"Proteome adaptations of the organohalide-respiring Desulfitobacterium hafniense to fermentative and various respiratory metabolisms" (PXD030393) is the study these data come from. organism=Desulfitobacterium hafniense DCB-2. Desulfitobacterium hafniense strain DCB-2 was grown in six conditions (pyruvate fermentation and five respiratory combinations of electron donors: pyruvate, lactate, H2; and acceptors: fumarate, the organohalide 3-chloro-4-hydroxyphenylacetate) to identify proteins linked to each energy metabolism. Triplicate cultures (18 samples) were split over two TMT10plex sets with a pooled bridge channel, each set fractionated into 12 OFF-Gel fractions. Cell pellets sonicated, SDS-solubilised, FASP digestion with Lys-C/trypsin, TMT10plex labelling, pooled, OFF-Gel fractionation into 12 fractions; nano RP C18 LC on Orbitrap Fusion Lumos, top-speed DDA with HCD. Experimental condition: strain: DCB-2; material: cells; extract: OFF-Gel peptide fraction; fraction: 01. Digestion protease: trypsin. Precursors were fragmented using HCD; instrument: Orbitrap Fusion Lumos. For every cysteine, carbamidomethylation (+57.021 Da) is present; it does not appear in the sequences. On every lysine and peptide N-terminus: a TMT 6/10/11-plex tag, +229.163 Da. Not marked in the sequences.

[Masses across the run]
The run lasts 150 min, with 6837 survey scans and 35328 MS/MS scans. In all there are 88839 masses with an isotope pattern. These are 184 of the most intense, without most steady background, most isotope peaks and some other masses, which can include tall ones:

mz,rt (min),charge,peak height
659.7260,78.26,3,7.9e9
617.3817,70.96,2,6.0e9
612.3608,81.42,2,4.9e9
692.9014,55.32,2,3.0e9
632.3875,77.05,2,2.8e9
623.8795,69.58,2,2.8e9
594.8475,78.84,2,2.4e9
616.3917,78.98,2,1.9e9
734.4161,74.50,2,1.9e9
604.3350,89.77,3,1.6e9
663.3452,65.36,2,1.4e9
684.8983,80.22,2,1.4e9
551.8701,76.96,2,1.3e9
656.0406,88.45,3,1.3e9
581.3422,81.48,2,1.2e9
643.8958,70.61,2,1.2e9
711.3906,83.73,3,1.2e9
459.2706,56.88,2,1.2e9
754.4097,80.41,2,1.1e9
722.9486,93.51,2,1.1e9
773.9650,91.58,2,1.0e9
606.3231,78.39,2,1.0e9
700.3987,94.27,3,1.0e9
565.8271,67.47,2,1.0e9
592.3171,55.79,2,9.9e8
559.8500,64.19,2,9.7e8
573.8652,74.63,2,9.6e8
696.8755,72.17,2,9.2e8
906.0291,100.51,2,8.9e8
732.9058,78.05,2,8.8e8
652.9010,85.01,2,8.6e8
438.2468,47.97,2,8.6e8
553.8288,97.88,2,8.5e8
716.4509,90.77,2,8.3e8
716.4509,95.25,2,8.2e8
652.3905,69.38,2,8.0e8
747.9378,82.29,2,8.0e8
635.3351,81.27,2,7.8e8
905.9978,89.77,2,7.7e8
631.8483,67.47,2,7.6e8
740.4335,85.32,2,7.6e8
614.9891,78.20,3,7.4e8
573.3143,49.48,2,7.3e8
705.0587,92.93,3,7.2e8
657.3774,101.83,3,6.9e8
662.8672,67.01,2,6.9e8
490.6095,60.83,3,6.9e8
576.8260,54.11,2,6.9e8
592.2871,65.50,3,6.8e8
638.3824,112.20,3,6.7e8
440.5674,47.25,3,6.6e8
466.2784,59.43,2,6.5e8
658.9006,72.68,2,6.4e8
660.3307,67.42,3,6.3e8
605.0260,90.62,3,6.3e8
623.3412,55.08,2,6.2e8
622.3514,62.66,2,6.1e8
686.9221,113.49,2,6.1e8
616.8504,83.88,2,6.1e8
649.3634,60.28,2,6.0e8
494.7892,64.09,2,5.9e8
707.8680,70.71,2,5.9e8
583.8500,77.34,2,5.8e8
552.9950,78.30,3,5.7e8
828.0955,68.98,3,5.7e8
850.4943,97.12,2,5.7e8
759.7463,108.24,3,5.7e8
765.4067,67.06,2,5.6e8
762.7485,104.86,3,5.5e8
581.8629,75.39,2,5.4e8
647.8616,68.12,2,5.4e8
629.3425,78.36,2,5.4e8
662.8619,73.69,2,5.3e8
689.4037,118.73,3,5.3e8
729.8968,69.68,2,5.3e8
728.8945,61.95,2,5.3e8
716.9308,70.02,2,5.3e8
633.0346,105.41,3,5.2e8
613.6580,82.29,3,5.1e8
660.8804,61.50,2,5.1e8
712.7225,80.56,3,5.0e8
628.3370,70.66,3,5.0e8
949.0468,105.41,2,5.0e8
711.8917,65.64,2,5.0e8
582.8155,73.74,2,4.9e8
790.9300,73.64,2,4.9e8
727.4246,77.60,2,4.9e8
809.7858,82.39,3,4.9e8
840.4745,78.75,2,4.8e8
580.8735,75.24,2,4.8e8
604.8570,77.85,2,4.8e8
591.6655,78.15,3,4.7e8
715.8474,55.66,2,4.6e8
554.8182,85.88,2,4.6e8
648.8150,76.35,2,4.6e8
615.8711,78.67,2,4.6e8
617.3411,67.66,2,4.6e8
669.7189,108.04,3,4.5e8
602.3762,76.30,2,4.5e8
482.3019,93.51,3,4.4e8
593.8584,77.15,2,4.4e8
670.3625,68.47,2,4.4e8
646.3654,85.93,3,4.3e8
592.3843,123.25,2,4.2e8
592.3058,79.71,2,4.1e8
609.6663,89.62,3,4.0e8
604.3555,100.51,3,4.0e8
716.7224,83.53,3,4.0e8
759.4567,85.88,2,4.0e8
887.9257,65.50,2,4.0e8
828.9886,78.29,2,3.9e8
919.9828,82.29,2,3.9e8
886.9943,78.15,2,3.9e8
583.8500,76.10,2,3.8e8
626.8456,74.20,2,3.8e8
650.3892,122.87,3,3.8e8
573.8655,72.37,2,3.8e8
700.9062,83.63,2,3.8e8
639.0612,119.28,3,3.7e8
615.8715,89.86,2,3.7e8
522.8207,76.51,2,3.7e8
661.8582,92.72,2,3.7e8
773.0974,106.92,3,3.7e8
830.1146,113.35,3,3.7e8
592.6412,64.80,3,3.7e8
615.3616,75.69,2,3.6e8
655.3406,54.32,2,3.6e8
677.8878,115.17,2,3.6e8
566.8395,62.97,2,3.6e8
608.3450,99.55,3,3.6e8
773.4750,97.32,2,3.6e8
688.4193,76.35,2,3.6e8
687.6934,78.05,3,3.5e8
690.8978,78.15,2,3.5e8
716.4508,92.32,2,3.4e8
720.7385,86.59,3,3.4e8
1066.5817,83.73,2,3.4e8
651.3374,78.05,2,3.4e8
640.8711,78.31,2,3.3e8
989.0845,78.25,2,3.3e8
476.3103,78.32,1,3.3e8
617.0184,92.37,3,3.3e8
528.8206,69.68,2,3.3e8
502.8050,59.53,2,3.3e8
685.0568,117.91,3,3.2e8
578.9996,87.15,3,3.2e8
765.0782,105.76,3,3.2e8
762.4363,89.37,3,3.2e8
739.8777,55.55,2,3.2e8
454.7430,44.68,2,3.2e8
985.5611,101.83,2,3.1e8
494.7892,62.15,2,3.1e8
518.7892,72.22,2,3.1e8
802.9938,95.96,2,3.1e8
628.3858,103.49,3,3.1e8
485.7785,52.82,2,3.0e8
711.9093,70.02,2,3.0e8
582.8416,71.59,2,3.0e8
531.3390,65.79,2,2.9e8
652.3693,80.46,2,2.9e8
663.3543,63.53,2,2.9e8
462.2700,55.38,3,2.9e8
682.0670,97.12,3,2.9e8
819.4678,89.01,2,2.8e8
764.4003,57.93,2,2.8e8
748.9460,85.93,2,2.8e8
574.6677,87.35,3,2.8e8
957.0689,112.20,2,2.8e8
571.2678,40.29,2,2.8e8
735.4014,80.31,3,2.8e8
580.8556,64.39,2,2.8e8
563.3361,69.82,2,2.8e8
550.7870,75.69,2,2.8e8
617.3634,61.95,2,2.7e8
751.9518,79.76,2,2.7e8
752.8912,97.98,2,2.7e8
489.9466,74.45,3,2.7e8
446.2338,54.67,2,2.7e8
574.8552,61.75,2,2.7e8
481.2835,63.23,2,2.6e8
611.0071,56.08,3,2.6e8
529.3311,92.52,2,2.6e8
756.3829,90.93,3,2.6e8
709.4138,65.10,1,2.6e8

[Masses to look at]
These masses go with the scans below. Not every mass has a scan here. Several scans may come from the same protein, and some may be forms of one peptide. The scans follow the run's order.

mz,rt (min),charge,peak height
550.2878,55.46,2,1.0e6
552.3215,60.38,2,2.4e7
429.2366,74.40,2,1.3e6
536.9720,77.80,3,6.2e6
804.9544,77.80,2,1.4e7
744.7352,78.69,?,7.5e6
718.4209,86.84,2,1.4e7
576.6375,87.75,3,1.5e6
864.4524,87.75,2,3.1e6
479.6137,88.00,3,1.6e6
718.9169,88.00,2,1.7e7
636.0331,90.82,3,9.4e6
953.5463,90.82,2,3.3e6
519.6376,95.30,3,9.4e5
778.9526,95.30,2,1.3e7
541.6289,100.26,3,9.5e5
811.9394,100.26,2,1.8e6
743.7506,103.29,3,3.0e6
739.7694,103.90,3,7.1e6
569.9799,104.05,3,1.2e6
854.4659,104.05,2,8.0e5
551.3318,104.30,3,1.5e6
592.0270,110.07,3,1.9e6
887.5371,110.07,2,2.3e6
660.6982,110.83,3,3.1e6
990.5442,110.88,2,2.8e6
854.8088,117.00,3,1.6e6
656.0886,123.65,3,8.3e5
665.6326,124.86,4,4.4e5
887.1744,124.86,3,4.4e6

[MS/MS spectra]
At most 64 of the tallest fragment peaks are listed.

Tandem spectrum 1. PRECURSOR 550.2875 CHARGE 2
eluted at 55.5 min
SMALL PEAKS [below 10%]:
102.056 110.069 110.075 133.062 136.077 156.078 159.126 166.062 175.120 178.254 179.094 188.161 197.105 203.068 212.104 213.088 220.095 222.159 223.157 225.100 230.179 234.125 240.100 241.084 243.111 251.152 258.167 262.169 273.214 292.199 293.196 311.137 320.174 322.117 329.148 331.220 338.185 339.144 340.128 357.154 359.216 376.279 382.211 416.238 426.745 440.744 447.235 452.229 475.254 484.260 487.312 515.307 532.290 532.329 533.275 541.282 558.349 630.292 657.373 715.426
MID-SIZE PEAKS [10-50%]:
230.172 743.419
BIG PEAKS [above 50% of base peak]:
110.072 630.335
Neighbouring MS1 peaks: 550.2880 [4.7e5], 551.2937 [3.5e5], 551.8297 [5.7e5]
Peak annotations:
- y(1), 133.062
- y(2), 220.095
- y(3), 357.154
- b(1), 359.216
- b(2), 416.238
- b(3), 515.307
- b(4), 630.335
- b(5), 743.419
- b(6)^2, 440.744
- b(7)^2, 484.260
- y(2)-17, 203.068
- y(3)-18, 339.144
- y(3)-17, 340.128
- y(4)-18, 452.229
- b(7)-18^2, 475.254
- a(1), 331.220
- a(3), 487.312
- a(5), 715.426
- p-18^2, 541.282
- int HS-28, 197.105
- int LH-28, 223.157
- int HS, 225.100
- int LH, 251.152
- int LHS-18, 320.174
- int LHS, 338.185
- imm(E), 102.056
- imm(H), 110.072
- whole tag, 230.172
Best match: EGVDLHSN [99%]
Source protein: Putative transcriptional regulator, GntR family (Dhaf_3288, B8G2F6)

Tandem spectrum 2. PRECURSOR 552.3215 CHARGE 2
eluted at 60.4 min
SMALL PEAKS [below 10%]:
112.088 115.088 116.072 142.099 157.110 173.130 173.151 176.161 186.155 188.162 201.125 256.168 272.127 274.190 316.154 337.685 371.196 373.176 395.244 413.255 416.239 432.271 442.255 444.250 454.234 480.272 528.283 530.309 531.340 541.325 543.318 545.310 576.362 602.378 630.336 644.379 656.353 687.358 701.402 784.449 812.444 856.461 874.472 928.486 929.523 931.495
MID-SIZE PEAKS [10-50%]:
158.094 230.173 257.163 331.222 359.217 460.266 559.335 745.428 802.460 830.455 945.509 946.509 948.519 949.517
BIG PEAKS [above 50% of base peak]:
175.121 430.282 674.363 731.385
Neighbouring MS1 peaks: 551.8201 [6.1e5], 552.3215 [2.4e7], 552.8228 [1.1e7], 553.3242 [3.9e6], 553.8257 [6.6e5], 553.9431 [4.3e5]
Peak annotations:
- y(1), 175.121
- y(2), 274.190
- y(4), 430.282
- y(5), 545.310
- y(6), 644.379
- y(7), 745.428
- b(1), 359.217
- b(2), 460.266
- b(3), 559.335
- b(4), 674.363
- b(5), 731.385
- b(6), 830.455
- b(7), 929.523
- y(1)-18, 157.110
- y(1)-17, 158.094
- y(2)-17, 257.163
- y(4)-17, 413.255
- y(5)-17, 528.283
- b(2)-18, 442.255
- b(3)-18, 541.325
- b(4)-18, 656.353
- b(6)-18, 812.444
- a(1), 331.222
- a(2), 432.271
- a(3), 531.340
- a(6), 802.460
- p-18^2, 543.318
- int TV-28, 173.130
- int TV, 201.125
- int GVV, 256.168
- int VDG, 272.127
- int TVD, 316.154
- int VDGV, 371.196
- int TVDG, 373.176
- imm(R-17), 112.088
- whole tag, 230.173
Best match: ETVDGVVR [99%]
Source protein: Ribosomal RNA small subunit methyltransferase H (rsmH, B8FT64)

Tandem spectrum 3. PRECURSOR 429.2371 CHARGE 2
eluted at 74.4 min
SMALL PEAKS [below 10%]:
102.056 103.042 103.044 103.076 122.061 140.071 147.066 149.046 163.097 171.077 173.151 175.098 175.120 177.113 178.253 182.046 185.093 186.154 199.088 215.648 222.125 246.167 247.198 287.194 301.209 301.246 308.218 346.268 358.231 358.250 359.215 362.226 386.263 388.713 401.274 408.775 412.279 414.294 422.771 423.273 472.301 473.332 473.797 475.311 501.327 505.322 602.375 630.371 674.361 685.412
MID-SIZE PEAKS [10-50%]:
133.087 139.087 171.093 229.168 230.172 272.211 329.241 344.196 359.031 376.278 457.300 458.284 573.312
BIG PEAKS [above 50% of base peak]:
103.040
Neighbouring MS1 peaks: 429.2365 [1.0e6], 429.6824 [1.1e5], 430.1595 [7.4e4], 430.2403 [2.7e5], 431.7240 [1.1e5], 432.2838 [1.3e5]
Peak annotations: -
Best match: unassigned

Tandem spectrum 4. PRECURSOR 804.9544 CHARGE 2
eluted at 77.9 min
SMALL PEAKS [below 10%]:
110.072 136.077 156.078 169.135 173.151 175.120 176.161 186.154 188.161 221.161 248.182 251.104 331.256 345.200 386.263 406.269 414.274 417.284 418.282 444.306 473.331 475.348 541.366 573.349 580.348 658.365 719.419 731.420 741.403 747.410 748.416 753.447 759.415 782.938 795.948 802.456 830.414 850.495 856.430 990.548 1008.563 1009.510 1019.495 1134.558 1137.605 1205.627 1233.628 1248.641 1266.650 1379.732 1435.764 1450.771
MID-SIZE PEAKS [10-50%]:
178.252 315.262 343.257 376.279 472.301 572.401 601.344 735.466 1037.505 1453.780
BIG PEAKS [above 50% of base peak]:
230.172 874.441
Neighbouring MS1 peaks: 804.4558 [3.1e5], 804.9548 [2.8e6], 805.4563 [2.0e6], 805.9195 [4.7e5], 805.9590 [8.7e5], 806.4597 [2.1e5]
Peak annotations:
- y(1), 376.279
- y(2), 475.348
- y(3), 572.401
- y(4), 735.466
- y(5), 850.495
- y(7), 1008.563
- y(8), 1137.605
- y(9), 1266.650
- b(1), 343.257
- b(2), 472.301
- b(3), 601.344
- b(4), 658.365
- b(5), 759.415
- b(6), 874.441
- b(7), 1037.505
- b(8), 1134.558
- b(9), 1233.628
- y(7)-18, 990.548
- y(9)-18, 1248.641
- b(5)-18, 741.403
- b(6)-18, 856.430
- b(7)-18, 1019.495
- a(1), 315.262
- a(2), 444.306
- a(3), 573.349
- a(5), 731.420
- a(7), 1009.510
- a(9), 1205.627
- p-18^2, 795.948
- imm(Y), 136.077
- whole tag, 230.172
Best match: LEEGTDYPVK [99%]
Source protein: C_GCAxxG_C_C family protein (Dhaf_3143, B8G0A5)

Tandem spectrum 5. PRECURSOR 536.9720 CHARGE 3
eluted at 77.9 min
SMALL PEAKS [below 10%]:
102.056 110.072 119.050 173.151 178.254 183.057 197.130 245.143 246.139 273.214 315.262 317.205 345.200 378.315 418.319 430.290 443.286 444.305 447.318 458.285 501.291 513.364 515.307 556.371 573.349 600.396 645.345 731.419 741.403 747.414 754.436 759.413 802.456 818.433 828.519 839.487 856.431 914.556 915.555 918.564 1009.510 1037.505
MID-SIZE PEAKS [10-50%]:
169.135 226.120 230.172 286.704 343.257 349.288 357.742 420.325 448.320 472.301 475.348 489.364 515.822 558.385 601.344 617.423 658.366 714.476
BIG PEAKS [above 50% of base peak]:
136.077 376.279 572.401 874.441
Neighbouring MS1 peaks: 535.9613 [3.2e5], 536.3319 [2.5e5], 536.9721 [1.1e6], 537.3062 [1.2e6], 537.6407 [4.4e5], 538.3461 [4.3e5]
Same neutral mass as scan 4, at another charge and at about the same time. Recurring here: that scan's b(3), b(4), b(5), b(6), b(7), y(1), y(2) and y(3).
Peak annotations:
- y(1), 376.279
- y(2), 475.348
- y(3), 572.401
- y(3)^2, 286.704
- b(1), 343.257
- b(2), 472.301
- b(3), 601.344
- b(4), 658.366
- b(5), 759.413
- b(6), 874.441
- b(7), 1037.505
- b(5)-18, 741.403
- b(6)-18, 856.431
- a(1), 315.262
- a(2), 444.305
- a(3), 573.349
- a(5), 731.419
- a(7), 1009.510
- int PV-28, 169.135
- int PV, 197.130
- imm(E), 102.056
- imm(Y), 136.077
- whole tag, 230.172
Best match: LEEGTDYPVK [99%]
Source protein: C_GCAxxG_C_C family protein (Dhaf_3143, B8G0A5)

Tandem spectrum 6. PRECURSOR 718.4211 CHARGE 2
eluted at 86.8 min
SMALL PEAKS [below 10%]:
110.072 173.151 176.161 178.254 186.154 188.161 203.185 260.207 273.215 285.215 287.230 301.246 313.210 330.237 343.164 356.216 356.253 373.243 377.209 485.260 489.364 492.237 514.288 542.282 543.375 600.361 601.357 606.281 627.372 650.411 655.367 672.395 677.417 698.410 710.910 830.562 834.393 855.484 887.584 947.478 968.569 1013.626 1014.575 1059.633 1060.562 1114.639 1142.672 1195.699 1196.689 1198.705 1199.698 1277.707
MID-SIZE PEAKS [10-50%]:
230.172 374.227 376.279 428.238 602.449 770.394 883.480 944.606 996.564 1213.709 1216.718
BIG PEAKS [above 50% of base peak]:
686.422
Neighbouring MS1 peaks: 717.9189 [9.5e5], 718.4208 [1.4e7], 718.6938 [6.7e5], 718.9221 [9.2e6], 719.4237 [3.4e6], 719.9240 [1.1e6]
Peak annotations:
- y(1), 376.279
- y(2), 489.364
- y(3), 602.449
- y(5), 830.562
- y(6), 887.584
- y(7), 944.606
- y(8), 1059.633
- b(1), 377.209
- b(2), 492.237
- b(4), 606.281
- b(6), 834.393
- b(7), 947.478
- b(8), 1060.562
- b(2)-64, 428.238
- b(3)-64, 485.260
- b(4)-64, 542.282
- b(5)-64, 655.367
- b(6)-64, 770.394
- b(7)-64, 883.480
- b(8)-64, 996.564
- p-64^2, 686.422
- int DGGI, 343.164
- whole tag, 230.172
Best match: M[+15.9949]DGGIDLIK [99%]
Source protein: GmrSD restriction endonucleases N-terminal domain-containing protein (Dhaf_0643, B8FVS2)

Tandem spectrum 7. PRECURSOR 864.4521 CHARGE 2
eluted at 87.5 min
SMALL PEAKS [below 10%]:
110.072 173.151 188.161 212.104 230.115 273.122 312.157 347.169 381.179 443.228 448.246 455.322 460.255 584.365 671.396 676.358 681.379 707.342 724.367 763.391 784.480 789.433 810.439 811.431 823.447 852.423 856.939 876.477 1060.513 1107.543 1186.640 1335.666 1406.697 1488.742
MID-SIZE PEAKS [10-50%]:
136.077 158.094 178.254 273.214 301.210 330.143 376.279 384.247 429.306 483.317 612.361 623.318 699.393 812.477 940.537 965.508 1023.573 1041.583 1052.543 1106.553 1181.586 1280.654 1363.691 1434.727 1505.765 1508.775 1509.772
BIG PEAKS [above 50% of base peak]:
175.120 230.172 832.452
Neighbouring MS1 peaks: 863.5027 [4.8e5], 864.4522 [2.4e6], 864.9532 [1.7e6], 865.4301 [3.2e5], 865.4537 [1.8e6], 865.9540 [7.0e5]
Peak annotations:
- y(1), 175.120
- y(3), 347.169
- y(4), 460.255
- y(5), 623.318
- y(6), 724.367
- y(7), 852.423
- y(8), 965.508
- y(9), 1052.543
- y(10), 1181.586
- y(11), 1280.654
- b(1), 301.210
- b(2), 448.246
- b(4), 676.358
- b(5), 763.391
- b(6), 876.477
- y(1)-17, 158.094
- y(2)-17, 273.122
- y(3)-17, 330.143
- y(4)-17, 443.228
- y(6)-17, 707.342
- y(12)-64, 1363.691
- b(2)-64, 384.247
- b(3)-64, 483.317
- b(4)-64, 612.361
- b(5)-64, 699.393
- b(6)-64, 812.477
- b(7)-64, 940.537
- b(8)-64, 1041.583
- a(1), 273.214
- p-64^2, 832.452
- imm(Y), 136.077
- whole tag, 230.172
Best match: AM[+15.9949]VESIQTYLGDR [99%]
Source protein: Putative transcriptional regulator, GntR family (Dhaf_3288, B8G2F6)

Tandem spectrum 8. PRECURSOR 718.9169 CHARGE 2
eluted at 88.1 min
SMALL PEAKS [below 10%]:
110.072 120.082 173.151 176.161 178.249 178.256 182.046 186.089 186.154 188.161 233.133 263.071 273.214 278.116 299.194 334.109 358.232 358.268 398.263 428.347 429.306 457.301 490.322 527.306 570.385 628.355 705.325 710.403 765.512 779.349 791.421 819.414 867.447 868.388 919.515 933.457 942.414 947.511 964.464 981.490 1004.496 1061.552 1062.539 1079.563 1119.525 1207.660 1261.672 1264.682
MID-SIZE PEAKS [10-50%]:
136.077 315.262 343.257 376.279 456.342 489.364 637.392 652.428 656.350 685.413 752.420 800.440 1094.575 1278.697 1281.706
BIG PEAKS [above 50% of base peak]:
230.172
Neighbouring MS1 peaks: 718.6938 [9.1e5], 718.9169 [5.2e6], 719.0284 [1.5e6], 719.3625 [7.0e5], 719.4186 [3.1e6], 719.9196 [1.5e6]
Peak annotations:
- y(1), 376.279
- y(2), 490.322
- y(3), 637.392
- y(4), 752.420
- y(5), 867.447
- y(6), 981.490
- y(7), 1094.575
- b(1), 343.257
- b(2), 456.342
- b(3), 570.385
- b(4), 685.413
- b(5), 800.440
- b(6), 947.511
- b(7), 1061.552
- y(1)-18, 358.268
- y(6)-17, 964.464
- a(1), 315.262
- a(2), 428.347
- a(6), 919.515
- p-17^2, 710.403
- imm(F), 120.082
- whole tag, 230.172
Best match: LLNDDFNK [99%]
Source protein: GmrSD restriction endonucleases N-terminal domain-containing protein (Dhaf_0643, B8FVS2)

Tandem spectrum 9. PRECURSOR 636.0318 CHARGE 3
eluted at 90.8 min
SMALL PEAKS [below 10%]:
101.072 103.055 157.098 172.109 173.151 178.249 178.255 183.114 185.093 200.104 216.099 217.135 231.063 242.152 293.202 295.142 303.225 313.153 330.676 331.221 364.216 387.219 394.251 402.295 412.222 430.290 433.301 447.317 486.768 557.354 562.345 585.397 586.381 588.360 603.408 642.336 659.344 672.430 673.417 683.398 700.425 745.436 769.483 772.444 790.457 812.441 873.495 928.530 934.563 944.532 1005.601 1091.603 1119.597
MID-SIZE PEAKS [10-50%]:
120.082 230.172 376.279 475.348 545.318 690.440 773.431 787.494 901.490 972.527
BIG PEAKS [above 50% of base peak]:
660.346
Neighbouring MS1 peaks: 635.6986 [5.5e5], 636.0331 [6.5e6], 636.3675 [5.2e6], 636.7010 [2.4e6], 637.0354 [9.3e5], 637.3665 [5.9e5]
Peak annotations:
- y(1), 376.279
- y(2), 475.348
- y(3), 603.408
- y(4), 690.440
- y(5), 787.494
- y(5)^2, 394.251
- y(6), 934.563
- y(7), 1005.601
- b(1), 331.221
- b(2), 430.290
- b(3), 545.318
- b(4), 660.346
- b(5), 773.431
- b(6), 901.490
- b(7), 972.527
- b(8), 1119.597
- y(3)-18, 585.397
- y(3)-17, 586.381
- y(4)-18, 672.430
- y(4)-17, 673.417
- y(5)-18, 769.483
- b(4)-18, 642.336
- a(1), 303.225
- a(2), 402.295
- a(5), 745.436
- a(6), 873.495
- a(7), 944.532
- a(8), 1091.603
- int PS-28, 157.098
- int QA-28, 172.109
- int PS, 185.093
- int QA, 200.104
- int SQ, 216.099
- int DD, 231.063
- int LQ, 242.152
- int PSQ-18, 295.142
- int PSQ, 313.153
- int PSQV, 412.222
- imm(Q), 101.072
- imm(F), 120.082
- whole tag, 230.172
Best match: TVDDLQAFPSQVK [99%]
Source protein: Radical SAM domain protein (Dhaf_4173, B8FTT9)

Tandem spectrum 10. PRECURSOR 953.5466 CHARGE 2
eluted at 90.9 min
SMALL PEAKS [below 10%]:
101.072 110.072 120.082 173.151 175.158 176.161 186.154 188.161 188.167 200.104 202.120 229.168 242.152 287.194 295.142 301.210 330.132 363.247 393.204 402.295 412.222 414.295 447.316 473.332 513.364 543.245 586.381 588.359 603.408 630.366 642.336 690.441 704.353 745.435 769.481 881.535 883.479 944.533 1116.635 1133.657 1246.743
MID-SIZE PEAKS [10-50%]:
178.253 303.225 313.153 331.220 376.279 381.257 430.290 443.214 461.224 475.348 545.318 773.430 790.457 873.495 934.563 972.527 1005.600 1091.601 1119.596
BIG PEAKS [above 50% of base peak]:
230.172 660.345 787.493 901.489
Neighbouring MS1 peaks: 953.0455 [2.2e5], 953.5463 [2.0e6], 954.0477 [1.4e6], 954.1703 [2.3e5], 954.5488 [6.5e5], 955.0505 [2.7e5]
The same neutral mass as scan 9, at another charge and at about the same time. Recurring here: that scan's b(8), y(1), y(2), y(3), y(4), y(5), y(6) and y(7).
Peak annotations:
- y(1), 376.279
- y(2), 475.348
- y(3), 603.408
- y(4), 690.441
- y(5), 787.493
- y(6), 934.563
- y(7), 1005.600
- y(8), 1133.657
- y(9), 1246.743
- b(1), 331.220
- b(2), 430.290
- b(3), 545.318
- b(4), 660.345
- b(5), 773.430
- b(6), 901.489
- b(7), 972.527
- b(8), 1119.596
- y(3)-17, 586.381
- y(5)-18, 769.481
- y(8)-17, 1116.635
- b(4)-18, 642.336
- b(6)-18, 883.479
- a(1), 303.225
- a(2), 402.295
- a(5), 745.435
- a(6), 873.495
- a(8), 1091.601
- p-18^2, 944.533
- int QA, 200.104
- int LQ, 242.152
- int PSQ-18, 295.142
- int PSQ, 313.153
- int VDD, 330.132
- int PSQV, 412.222
- int VDDL, 443.214
- imm(Q), 101.072
- imm(F), 120.082
- whole tag, 230.172
Best match: TVDDLQAFPSQVK [99%]
Source protein: Radical SAM domain protein (Dhaf_4173, B8FTT9)

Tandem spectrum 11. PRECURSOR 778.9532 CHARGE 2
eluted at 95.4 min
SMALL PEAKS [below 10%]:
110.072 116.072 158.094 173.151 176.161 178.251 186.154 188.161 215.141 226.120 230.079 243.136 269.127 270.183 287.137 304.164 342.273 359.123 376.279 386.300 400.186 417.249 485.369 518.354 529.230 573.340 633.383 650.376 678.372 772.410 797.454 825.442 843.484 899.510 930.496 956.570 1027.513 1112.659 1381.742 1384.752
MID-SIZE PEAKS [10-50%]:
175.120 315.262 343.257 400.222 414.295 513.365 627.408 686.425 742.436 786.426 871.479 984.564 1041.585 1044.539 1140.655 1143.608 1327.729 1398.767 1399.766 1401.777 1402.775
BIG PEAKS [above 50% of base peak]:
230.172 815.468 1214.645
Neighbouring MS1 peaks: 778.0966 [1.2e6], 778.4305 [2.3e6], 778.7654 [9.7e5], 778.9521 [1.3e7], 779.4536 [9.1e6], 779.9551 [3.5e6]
Peak annotations:
- y(1), 175.120
- y(2), 304.164
- y(3), 417.249
- y(5), 573.340
- y(6), 686.425
- y(7), 815.468
- y(8), 930.496
- y(9), 1044.539
- y(10), 1143.608
- y(11), 1214.645
- b(1), 343.257
- b(2), 414.295
- b(3), 513.365
- b(4), 627.408
- b(5), 742.436
- b(6), 871.479
- b(7), 984.564
- b(8), 1041.585
- b(9), 1140.655
- y(1)-17, 158.094
- y(2)-17, 287.137
- y(3)-17, 400.222
- y(7)-18, 797.454
- y(9)-17, 1027.513
- a(1), 315.262
- a(2), 386.300
- a(3), 485.369
- a(6), 843.484
- a(7), 956.570
- a(9), 1112.659
- int EL-28, 215.141
- int ND, 230.079
- int EL, 243.136
- int LGV, 270.183
- int NDE, 359.123
- int AVND, 400.186
- whole tag, 230.172
Best match: IAVNDELGVLER [99%]
Source protein: Ribosomal RNA small subunit methyltransferase H (rsmH, B8FT64)

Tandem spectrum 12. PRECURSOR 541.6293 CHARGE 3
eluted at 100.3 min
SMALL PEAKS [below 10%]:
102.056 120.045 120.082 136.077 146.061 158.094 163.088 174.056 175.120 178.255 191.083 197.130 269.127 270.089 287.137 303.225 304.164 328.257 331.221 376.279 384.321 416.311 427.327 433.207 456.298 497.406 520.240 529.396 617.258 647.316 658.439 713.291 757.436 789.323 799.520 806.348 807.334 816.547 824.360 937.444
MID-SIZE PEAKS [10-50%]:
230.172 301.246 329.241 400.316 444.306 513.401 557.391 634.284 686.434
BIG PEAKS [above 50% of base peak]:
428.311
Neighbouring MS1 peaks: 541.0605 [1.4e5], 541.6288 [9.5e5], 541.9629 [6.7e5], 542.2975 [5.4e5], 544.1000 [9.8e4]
Peak annotations:
- y(1), 175.120
- y(2), 304.164
- y(3), 433.207
- y(4), 520.240
- y(5), 634.284
- y(6), 824.360
- y(7), 937.444
- b(1), 331.221
- b(2), 444.306
- b(3), 557.391
- b(4), 686.434
- b(5), 799.520
- y(1)-17, 158.094
- y(2)-17, 287.137
- y(5)-17, 617.258
- y(6)-18, 806.348
- y(6)-17, 807.334
- a(1), 303.225
- a(2), 416.311
- a(3), 529.396
- a(4), 658.439
- imm(E), 102.056
- whole tag, 230.172
Best match: TLLEIW[+3.9949]NSEER [90%]
Source protein: Radical SAM domain protein (Dhaf_4173, B8FTT9)

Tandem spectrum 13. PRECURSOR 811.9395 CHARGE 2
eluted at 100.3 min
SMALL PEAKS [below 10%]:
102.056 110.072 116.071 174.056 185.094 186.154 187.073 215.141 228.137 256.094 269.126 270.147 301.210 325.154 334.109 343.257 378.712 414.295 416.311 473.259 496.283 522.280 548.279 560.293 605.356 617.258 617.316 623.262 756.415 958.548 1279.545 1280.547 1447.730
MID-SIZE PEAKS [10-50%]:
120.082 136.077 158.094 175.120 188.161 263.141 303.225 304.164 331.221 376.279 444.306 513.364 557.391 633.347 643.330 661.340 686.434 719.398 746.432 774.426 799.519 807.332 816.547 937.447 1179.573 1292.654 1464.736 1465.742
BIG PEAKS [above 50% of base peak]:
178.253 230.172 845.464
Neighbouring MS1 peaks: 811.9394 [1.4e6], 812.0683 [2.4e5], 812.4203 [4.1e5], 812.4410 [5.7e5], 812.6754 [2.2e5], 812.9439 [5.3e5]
The same neutral mass as scan 12, at another charge and at about the same time. The peaks in common include scan 12's b(1), b(2), b(3), b(4), b(5), y(1), y(2) and y(7).
Peak annotations:
- y(1), 175.120
- y(2), 304.164
- y(7), 937.447
- y(9), 1179.573
- y(10), 1292.654
- b(1), 331.221
- b(2), 444.306
- b(3), 557.391
- b(4), 686.434
- b(5), 799.519
- y(1)-17, 158.094
- y(5)-17, 617.258
- y(6)-17, 807.332
- a(1), 303.225
- a(2), 416.311
- imm(E), 102.056
- whole tag, 230.172
Best match: TLLEIW[+3.9949]NSEER [90%]
Source protein: Radical SAM domain protein (Dhaf_4173, B8FTT9)

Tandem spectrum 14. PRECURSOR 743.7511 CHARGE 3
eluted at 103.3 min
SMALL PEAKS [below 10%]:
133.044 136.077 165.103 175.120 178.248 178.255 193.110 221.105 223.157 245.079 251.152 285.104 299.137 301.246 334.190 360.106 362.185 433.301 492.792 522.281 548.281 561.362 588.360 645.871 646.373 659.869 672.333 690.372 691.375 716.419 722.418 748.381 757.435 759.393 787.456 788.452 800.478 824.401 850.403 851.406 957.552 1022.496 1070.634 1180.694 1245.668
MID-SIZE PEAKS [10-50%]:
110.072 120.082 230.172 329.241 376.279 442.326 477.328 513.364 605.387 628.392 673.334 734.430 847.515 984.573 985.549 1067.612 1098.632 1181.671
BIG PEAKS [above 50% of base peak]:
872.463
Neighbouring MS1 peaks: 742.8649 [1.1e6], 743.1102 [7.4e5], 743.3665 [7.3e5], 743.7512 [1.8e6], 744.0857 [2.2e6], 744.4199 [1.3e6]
Peak annotations:
- y(1), 376.279
- y(2), 477.328
- y(3), 605.387
- y(4), 734.430
- y(5), 847.515
- y(6), 984.573
- y(6)^2, 492.792
- b(1), 329.241
- b(2), 442.326
- b(3), 513.364
- b(4), 628.392
- b(5), 757.435
- b(6), 872.463
- b(7), 985.549
- b(8), 1098.632
- b(9), 1245.668
- y(3)-17, 588.360
- y(4)-18, 716.419
- y(7)-64, 1067.612
- y(8)-64, 1180.694
- b(9)-64, 1181.671
- a(1), 301.246
- a(7), 957.552
- a(8), 1070.634
- p-64^3, 722.418
- int HL-28, 223.157
- int DE, 245.079
- int HL, 251.152
- int M[+15.9949]H, 285.104
- int DED, 360.106
- imm(H), 110.072
- whole tag, 230.172
Best match: VLADEDIIM[+15.9949]HLEQTK [99%]
Source protein: Putative transcriptional regulator, GntR family (Dhaf_3288, B8G2F6)

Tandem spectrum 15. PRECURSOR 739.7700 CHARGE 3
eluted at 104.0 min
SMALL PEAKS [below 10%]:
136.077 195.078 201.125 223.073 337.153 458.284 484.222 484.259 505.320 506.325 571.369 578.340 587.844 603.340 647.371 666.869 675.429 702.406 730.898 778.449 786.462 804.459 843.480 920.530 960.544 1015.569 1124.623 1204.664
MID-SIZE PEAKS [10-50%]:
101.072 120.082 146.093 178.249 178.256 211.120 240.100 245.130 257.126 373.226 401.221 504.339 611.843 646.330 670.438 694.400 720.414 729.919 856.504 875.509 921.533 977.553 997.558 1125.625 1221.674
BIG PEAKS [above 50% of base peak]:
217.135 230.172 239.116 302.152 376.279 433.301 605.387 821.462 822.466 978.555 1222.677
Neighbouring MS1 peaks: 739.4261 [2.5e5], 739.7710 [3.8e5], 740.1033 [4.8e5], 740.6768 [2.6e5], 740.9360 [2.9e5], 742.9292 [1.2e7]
Peak annotations:
- y(1), 376.279
- y(3), 578.340
- y(5), 778.449
- y(6), 875.509
- b(2), 458.284
- b(3), 571.369
- b(4), 670.438
- b(8), 1015.569
- b(8)-18, 997.558
- whole tag, 230.172
Best match: VEIVSNGSLLTPSLSDK [90%]
Source protein: Radical SAM domain protein (Dhaf_4173, B8FTT9)

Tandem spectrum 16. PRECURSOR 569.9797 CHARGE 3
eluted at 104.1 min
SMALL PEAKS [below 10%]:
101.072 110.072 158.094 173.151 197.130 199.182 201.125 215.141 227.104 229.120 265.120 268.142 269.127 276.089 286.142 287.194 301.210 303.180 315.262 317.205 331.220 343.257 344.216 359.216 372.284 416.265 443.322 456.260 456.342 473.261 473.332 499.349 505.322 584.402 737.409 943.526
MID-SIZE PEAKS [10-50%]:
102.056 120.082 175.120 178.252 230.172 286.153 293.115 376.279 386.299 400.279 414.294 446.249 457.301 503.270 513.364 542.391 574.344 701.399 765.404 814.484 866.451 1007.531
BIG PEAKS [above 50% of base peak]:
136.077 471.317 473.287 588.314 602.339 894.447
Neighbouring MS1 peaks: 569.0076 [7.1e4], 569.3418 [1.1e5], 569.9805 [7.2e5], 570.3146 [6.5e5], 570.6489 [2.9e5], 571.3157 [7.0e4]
Peak annotations:
- y(1), 175.120
- y(2), 303.180
- y(3), 416.265
- y(4), 473.287
- y(5), 588.314
- y(6), 701.399
- y(7), 814.484
- y(8), 943.526
- b(1), 317.205
- b(2), 446.249
- b(3), 503.270
- b(4), 602.339
- b(5), 765.404
- b(6), 894.447
- b(7), 1007.531
- y(1)-17, 158.094
- y(2)-17, 286.153
- y(4)-17, 456.260
- a(4), 574.344
- a(5), 737.409
- a(6), 866.451
- int ID-28, 201.125
- int ID, 229.120
- int YE-28, 265.120
- int EGV, 286.142
- int YE, 293.115
- imm(Q), 101.072
- imm(E), 102.056
- imm(Y), 136.077
- whole tag, 230.172
Best match: SEGVYELIDGLQR [99%]
Source protein: GmrSD restriction endonucleases N-terminal domain-containing protein (Dhaf_0643, B8FVS2)

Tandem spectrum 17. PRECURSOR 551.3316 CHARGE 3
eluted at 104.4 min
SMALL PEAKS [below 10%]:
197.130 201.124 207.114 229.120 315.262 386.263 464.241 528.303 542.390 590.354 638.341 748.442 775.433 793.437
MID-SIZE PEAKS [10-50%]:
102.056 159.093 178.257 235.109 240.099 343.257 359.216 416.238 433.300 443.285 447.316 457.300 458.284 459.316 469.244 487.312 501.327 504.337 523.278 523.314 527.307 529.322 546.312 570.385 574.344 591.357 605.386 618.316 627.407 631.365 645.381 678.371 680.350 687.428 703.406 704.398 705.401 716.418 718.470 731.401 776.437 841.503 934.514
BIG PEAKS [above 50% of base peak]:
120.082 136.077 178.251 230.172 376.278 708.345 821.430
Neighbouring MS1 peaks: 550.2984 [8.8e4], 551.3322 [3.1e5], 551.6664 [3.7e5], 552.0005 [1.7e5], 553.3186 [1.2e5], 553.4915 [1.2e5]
Peak annotations:
- y(1), 376.278
- y(2), 504.337
- y(3), 605.386
- y(4), 718.470
- b(4), 708.345
- b(5), 821.430
- b(6), 934.514
- y(2)-17, 487.312
- a(4), 680.350
- a(5), 793.437
- imm(E), 102.056
- imm(F), 120.082
- whole tag, 230.172
Best match: DFSEILLTQK [99%]
Source protein: Peptidase C26 (Dhaf_1349, B8G287)

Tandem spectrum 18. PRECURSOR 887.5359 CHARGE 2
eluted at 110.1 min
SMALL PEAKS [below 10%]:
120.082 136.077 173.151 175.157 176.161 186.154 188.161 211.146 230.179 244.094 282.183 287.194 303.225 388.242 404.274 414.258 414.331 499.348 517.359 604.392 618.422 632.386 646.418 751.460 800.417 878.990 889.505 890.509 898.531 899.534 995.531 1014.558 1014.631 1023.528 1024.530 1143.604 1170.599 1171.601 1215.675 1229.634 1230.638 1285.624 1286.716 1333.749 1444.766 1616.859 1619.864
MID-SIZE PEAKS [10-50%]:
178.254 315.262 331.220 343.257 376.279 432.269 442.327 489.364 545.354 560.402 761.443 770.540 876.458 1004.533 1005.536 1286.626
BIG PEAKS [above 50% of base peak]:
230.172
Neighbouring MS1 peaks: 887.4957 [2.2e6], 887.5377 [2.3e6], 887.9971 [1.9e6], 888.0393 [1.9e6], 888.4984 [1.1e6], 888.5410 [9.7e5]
Peak annotations:
- y(1), 376.279
- y(2), 489.364
- y(3), 560.402
- y(5), 770.540
- b(1), 343.257
- b(2), 442.327
- b(3), 499.348
- b(4), 646.418
- b(5), 761.443
- b(6), 889.505
- b(7), 1004.533
- a(1), 315.262
- a(2), 414.331
- a(4), 618.422
- int PLA, 282.183
- imm(F), 120.082
- whole tag, 230.172
- b(7) isotope, 1005.536
Best match: LVGFDQDPLAIK [99%]
Source protein: Ribosomal RNA small subunit methyltransferase H (rsmH, B8FT64)

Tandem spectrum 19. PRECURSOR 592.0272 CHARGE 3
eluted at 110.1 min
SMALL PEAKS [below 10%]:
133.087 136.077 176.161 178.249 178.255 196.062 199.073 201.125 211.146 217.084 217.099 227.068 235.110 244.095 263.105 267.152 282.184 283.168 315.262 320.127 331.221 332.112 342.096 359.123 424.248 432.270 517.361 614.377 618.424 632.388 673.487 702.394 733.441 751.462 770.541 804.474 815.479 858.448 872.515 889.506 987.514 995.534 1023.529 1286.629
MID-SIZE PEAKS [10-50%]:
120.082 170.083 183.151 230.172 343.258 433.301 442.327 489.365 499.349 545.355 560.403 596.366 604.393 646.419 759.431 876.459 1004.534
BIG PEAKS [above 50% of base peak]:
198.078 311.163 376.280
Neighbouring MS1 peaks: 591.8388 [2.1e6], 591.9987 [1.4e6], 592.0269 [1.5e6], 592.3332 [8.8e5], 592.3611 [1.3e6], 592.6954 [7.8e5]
The same neutral mass as scan 18, at another charge and at about the same time. Recurring here: that scan's b(3), b(4), b(6), b(7), y(1), y(2), y(3) and y(5).
Peak annotations:
- y(1), 376.280
- y(2), 489.365
- y(3), 560.403
- y(4), 673.487
- y(5), 770.541
- b(1), 343.258
- b(2), 442.327
- b(3), 499.349
- b(4), 646.419
- b(6), 889.506
- b(7), 1004.534
- b(7)-17, 987.514
- a(1), 315.262
- a(4), 618.424
- int PLA, 282.184
- int GFD, 320.127
- int DQD, 359.123
- imm(F), 120.082
- whole tag, 230.172
Best match: LVGFDQDPLAIK [99%]
Source protein: Ribosomal RNA small subunit methyltransferase H (rsmH, B8FT64)

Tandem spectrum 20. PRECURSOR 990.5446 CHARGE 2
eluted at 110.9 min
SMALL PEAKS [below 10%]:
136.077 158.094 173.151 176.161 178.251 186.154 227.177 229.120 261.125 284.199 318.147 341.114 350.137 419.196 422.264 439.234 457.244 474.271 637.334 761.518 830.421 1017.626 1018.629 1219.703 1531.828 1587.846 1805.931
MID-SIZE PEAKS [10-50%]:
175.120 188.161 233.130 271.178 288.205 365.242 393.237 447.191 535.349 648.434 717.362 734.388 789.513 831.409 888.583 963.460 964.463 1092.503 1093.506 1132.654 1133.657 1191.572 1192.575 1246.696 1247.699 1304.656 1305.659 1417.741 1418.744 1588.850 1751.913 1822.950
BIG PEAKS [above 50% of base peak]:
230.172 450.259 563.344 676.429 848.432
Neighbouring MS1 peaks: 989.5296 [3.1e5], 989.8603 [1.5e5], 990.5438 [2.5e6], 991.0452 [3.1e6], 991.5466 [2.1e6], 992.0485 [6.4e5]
Peak annotations:
- y(1), 175.120
- y(2), 288.205
- y(4), 474.271
- y(5), 637.334
- y(6), 734.388
- y(7), 848.432
- y(8), 963.460
- y(9), 1092.503
- y(10), 1191.572
- y(11), 1304.656
- y(12), 1417.741
- y(14), 1587.846
- b(1), 393.237
- b(2), 450.259
- b(3), 563.344
- b(4), 676.429
- b(5), 789.513
- b(6), 888.583
- b(7), 1017.626
- b(8), 1132.654
- b(9), 1246.696
- y(1)-17, 158.094
- y(2)-17, 271.178
- y(4)-17, 457.244
- y(6)-17, 717.362
- y(7)-18, 830.421
- y(7)-17, 831.409
- a(1), 365.242
- a(2), 422.264
- a(3), 535.349
- a(4), 648.434
- a(5), 761.518
- int LL, 227.177
- int VE, 229.120
- int PY-28, 233.130
- int PY, 261.125
- int GLL, 284.199
- int PYG, 318.147
- int YGE, 350.137
- int PYGE, 447.191
- imm(Y), 136.077
- whole tag, 230.172
- y(8) isotope, 964.463
- b(7) isotope, 1018.629
- y(9) isotope, 1093.506
- b(8) isotope, 1133.657
- y(10) isotope, 1192.575
Best match: YGLLLVEDNPYGELR [99%]
Source protein: Putative transcriptional regulator, GntR family (Dhaf_3288, B8G2F6)

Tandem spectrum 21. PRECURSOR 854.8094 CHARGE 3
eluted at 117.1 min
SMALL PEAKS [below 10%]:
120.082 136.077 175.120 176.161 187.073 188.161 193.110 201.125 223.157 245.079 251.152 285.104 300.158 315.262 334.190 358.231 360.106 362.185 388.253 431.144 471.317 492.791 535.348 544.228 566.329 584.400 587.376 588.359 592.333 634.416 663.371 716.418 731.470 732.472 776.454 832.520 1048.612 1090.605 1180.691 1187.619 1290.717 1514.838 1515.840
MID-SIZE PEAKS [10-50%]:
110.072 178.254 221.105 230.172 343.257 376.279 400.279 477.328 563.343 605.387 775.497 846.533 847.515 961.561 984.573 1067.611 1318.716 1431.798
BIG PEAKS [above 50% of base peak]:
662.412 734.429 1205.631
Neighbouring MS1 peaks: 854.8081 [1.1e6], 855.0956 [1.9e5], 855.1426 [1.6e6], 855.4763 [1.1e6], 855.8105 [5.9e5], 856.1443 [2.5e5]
Compared with scan 14, the neutral mass is about 333.17 Da heavier. Shared peaks include scan 14's y(1), y(2), y(3), y(4), y(5), y(6) and y(6)^2. Shifted by that mass: scan 14's b(1) to 662.412 (b(4) here), b(2) to 775.497 (b(5) here), b(3) to 846.533 (b(6) here), b(4) to 961.561 (b(7) here), b(5) to 1090.605 (b(8) here).
Peak annotations:
- y(1), 376.279
- y(2), 477.328
- y(3), 605.387
- y(4), 734.429
- y(5), 847.515
- y(6), 984.573
- y(6)^2, 492.791
- b(1), 343.257
- b(2), 400.279
- b(3), 563.343
- b(4), 662.412
- b(5), 775.497
- b(6), 846.533
- b(7), 961.561
- b(8), 1090.605
- b(9), 1205.631
- b(10), 1318.716
- b(11), 1431.798
- y(3)-18, 587.376
- y(3)-17, 588.359
- y(4)-18, 716.418
- y(7)-64, 1067.611
- y(8)-64, 1180.691
- b(9)-18, 1187.619
- b(12)-64, 1514.838
- a(1), 315.262
- a(3), 535.348
- a(4), 634.416
- a(10), 1290.717
- int AD, 187.073
- int HL-28, 223.157
- int DE, 245.079
- int HL, 251.152
- int M[+15.9949]H, 285.104
- int LAD, 300.158
- int DED, 360.106
- int ADED, 431.144
- imm(H), 110.072
- imm(Y), 136.077
- whole tag, 230.172
- b(12)-64 isotope, 1515.840
Best match: IGYVLADEDIIM[+15.9949]HLEQTK [99%]
Source protein: Putative transcriptional regulator, GntR family (Dhaf_3288, B8G2F6)

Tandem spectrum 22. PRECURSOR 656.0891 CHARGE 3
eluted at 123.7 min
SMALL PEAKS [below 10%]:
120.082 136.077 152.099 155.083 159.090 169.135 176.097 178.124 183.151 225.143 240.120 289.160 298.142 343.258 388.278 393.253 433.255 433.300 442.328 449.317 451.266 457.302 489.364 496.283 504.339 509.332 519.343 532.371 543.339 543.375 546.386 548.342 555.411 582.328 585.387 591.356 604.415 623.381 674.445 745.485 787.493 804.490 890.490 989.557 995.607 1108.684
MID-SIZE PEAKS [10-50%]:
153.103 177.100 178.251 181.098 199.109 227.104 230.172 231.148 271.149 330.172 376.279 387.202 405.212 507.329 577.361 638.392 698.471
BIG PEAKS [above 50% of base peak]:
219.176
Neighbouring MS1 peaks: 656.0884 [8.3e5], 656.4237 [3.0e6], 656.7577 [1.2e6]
Peak annotations:
- y(1), 376.279
- y(2), 489.364
- y(3), 546.386
- y(4), 674.445
- y(5), 745.485
- b(3), 585.387
- b(4), 698.471
- b(7), 995.607
- b(8), 1108.684
- y(9)-18^2, 577.361
- whole tag, 230.172
Best match: ELLIPEALIAQGLK [90%]
Source protein: GCN5-related N-acetyltransferase (Dhaf_2383, B8FTH8)

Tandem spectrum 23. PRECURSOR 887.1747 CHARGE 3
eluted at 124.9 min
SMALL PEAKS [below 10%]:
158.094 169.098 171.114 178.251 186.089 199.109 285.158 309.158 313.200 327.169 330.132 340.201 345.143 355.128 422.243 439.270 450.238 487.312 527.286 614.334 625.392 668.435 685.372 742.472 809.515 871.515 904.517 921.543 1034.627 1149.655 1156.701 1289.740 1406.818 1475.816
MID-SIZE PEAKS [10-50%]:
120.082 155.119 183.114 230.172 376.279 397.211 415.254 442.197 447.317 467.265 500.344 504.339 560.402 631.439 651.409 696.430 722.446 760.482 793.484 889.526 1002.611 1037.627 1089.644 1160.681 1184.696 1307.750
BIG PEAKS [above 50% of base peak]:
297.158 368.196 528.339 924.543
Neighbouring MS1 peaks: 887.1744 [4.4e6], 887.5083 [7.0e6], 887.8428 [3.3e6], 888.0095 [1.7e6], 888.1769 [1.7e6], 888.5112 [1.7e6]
Peak annotations:
- y(1), 376.279
- y(2), 504.339
- y(3), 651.409
- y(4), 722.446
- y(5), 793.484
- y(6), 921.543
- y(7), 1034.627
- y(8), 1149.655
- y(11), 1475.816
- b(3), 415.254
- b(4), 528.339
- b(5), 625.392
- b(6), 696.430
- b(7), 809.515
- b(8), 924.543
- b(9), 1037.627
- b(10), 1184.696
- y(2)-17, 487.312
- y(6)-17, 904.517
- a(4), 500.344
- a(6), 668.435
- a(10), 1156.701
- int PTQ-18, 309.158
- int PTQ, 327.169
- int TQD, 345.143
- int PALD, 397.211
- int PTQD, 442.197
- imm(F), 120.082
- whole tag, 230.172
Best match: AGGLPALDLFPTQDLQAAFQK [99%]
Source protein: Putative transcriptional regulator, GntR family (Dhaf_3288, B8G2F6)

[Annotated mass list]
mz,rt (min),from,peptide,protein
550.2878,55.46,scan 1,EGVDLHSN,"Putative transcriptional regulator, GntR family (B8G2F6)"
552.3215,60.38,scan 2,ETVDGVVR,rsmH
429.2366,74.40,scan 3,unknown,-
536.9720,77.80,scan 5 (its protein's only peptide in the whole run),LEEGTDYPVK,C_GCAxxG_C_C family protein (B8G0A5) (rests on one peptide)
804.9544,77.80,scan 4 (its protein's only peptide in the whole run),LEEGTDYPVK,C_GCAxxG_C_C family protein (B8G0A5) (rests on one peptide)
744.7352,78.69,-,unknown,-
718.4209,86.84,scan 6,M[+15.9949]DGGIDLIK,GmrSD restriction endonucleases N-terminal domain-containing protein (B8FVS2)
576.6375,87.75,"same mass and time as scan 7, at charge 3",AM[+15.9949]VESIQTYLGDR,"Putative transcriptional regulator, GntR family (B8G2F6)"
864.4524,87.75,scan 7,AM[+15.9949]VESIQTYLGDR,"Putative transcriptional regulator, GntR family (B8G2F6)"
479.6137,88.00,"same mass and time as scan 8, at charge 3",LLNDDFNK,GmrSD restriction endonucleases N-terminal domain-containing protein (B8FVS2)
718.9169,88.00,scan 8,LLNDDFNK,GmrSD restriction endonucleases N-terminal domain-containing protein (B8FVS2)
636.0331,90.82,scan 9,TVDDLQAFPSQVK,Radical SAM domain protein (B8FTT9)
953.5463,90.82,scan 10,TVDDLQAFPSQVK,Radical SAM domain protein (B8FTT9)
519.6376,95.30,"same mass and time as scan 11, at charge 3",IAVNDELGVLER,rsmH
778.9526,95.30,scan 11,IAVNDELGVLER,rsmH
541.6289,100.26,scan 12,TLLEIW[+3.9949]NSEER,Radical SAM domain protein (B8FTT9)
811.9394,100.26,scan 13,TLLEIW[+3.9949]NSEER,Radical SAM domain protein (B8FTT9)
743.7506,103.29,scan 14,VLADEDIIM[+15.9949]HLEQTK,"Putative transcriptional regulator, GntR family (B8G2F6)"
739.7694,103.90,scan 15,VEIVSNGSLLTPSLSDK,Radical SAM domain protein (B8FTT9)
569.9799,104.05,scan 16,SEGVYELIDGLQR,GmrSD restriction endonucleases N-terminal domain-containing protein (B8FVS2)
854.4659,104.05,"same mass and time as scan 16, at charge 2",SEGVYELIDGLQR,GmrSD restriction endonucleases N-terminal domain-containing protein (B8FVS2)
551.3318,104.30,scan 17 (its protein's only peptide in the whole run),DFSEILLTQK,Peptidase C26 (B8G287) (rests on one peptide)
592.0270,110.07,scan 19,LVGFDQDPLAIK,rsmH
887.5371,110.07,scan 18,LVGFDQDPLAIK,rsmH
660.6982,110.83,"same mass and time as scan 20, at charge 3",YGLLLVEDNPYGELR,"Putative transcriptional regulator, GntR family (B8G2F6)"
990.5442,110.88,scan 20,YGLLLVEDNPYGELR,"Putative transcriptional regulator, GntR family (B8G2F6)"
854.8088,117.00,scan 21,IGYVLADEDIIM[+15.9949]HLEQTK,"Putative transcriptional regulator, GntR family (B8G2F6)"
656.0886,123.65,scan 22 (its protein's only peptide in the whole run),ELLIPEALIAQGLK,GCN5-related N-acetyltransferase (B8FTH8) (rests on one peptide)
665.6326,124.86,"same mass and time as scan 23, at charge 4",AGGLPALDLFPTQDLQAAFQK,"Putative transcriptional regulator, GntR family (B8G2F6)"
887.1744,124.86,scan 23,AGGLPALDLFPTQDLQAAFQK,"Putative transcriptional regulator, GntR family (B8G2F6)"

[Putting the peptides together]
- Scans 1, 7, 14, 20, 21 and 23: 6 peptides of Putative transcriptional regulator, GntR family (Dhaf_3288, B8G2F6). These scans cover residues 31-51, 193-207, 239-264 and 297-309 of its 386 residues.
- Scans 2, 11, 18 and 19: 3 peptides of Ribosomal RNA small subunit methyltransferase H (rsmH, B8FT64). These scans cover residues 12-19, 49-60 and 211-222 of its 310 residues.
- Scans 6, 8 and 16: 3 peptides of GmrSD restriction endonucleases N-terminal domain-containing protein (Dhaf_0643, B8FVS2). These scans cover residues 1-9, 78-90 and 186-193 of its 374 residues.
- Scans 9, 10, 12, 13 and 15: 3 peptides of Radical SAM domain protein (Dhaf_4173, B8FTT9). These scans cover residues 63-75, 107-123 and 273-283 of its 344 residues.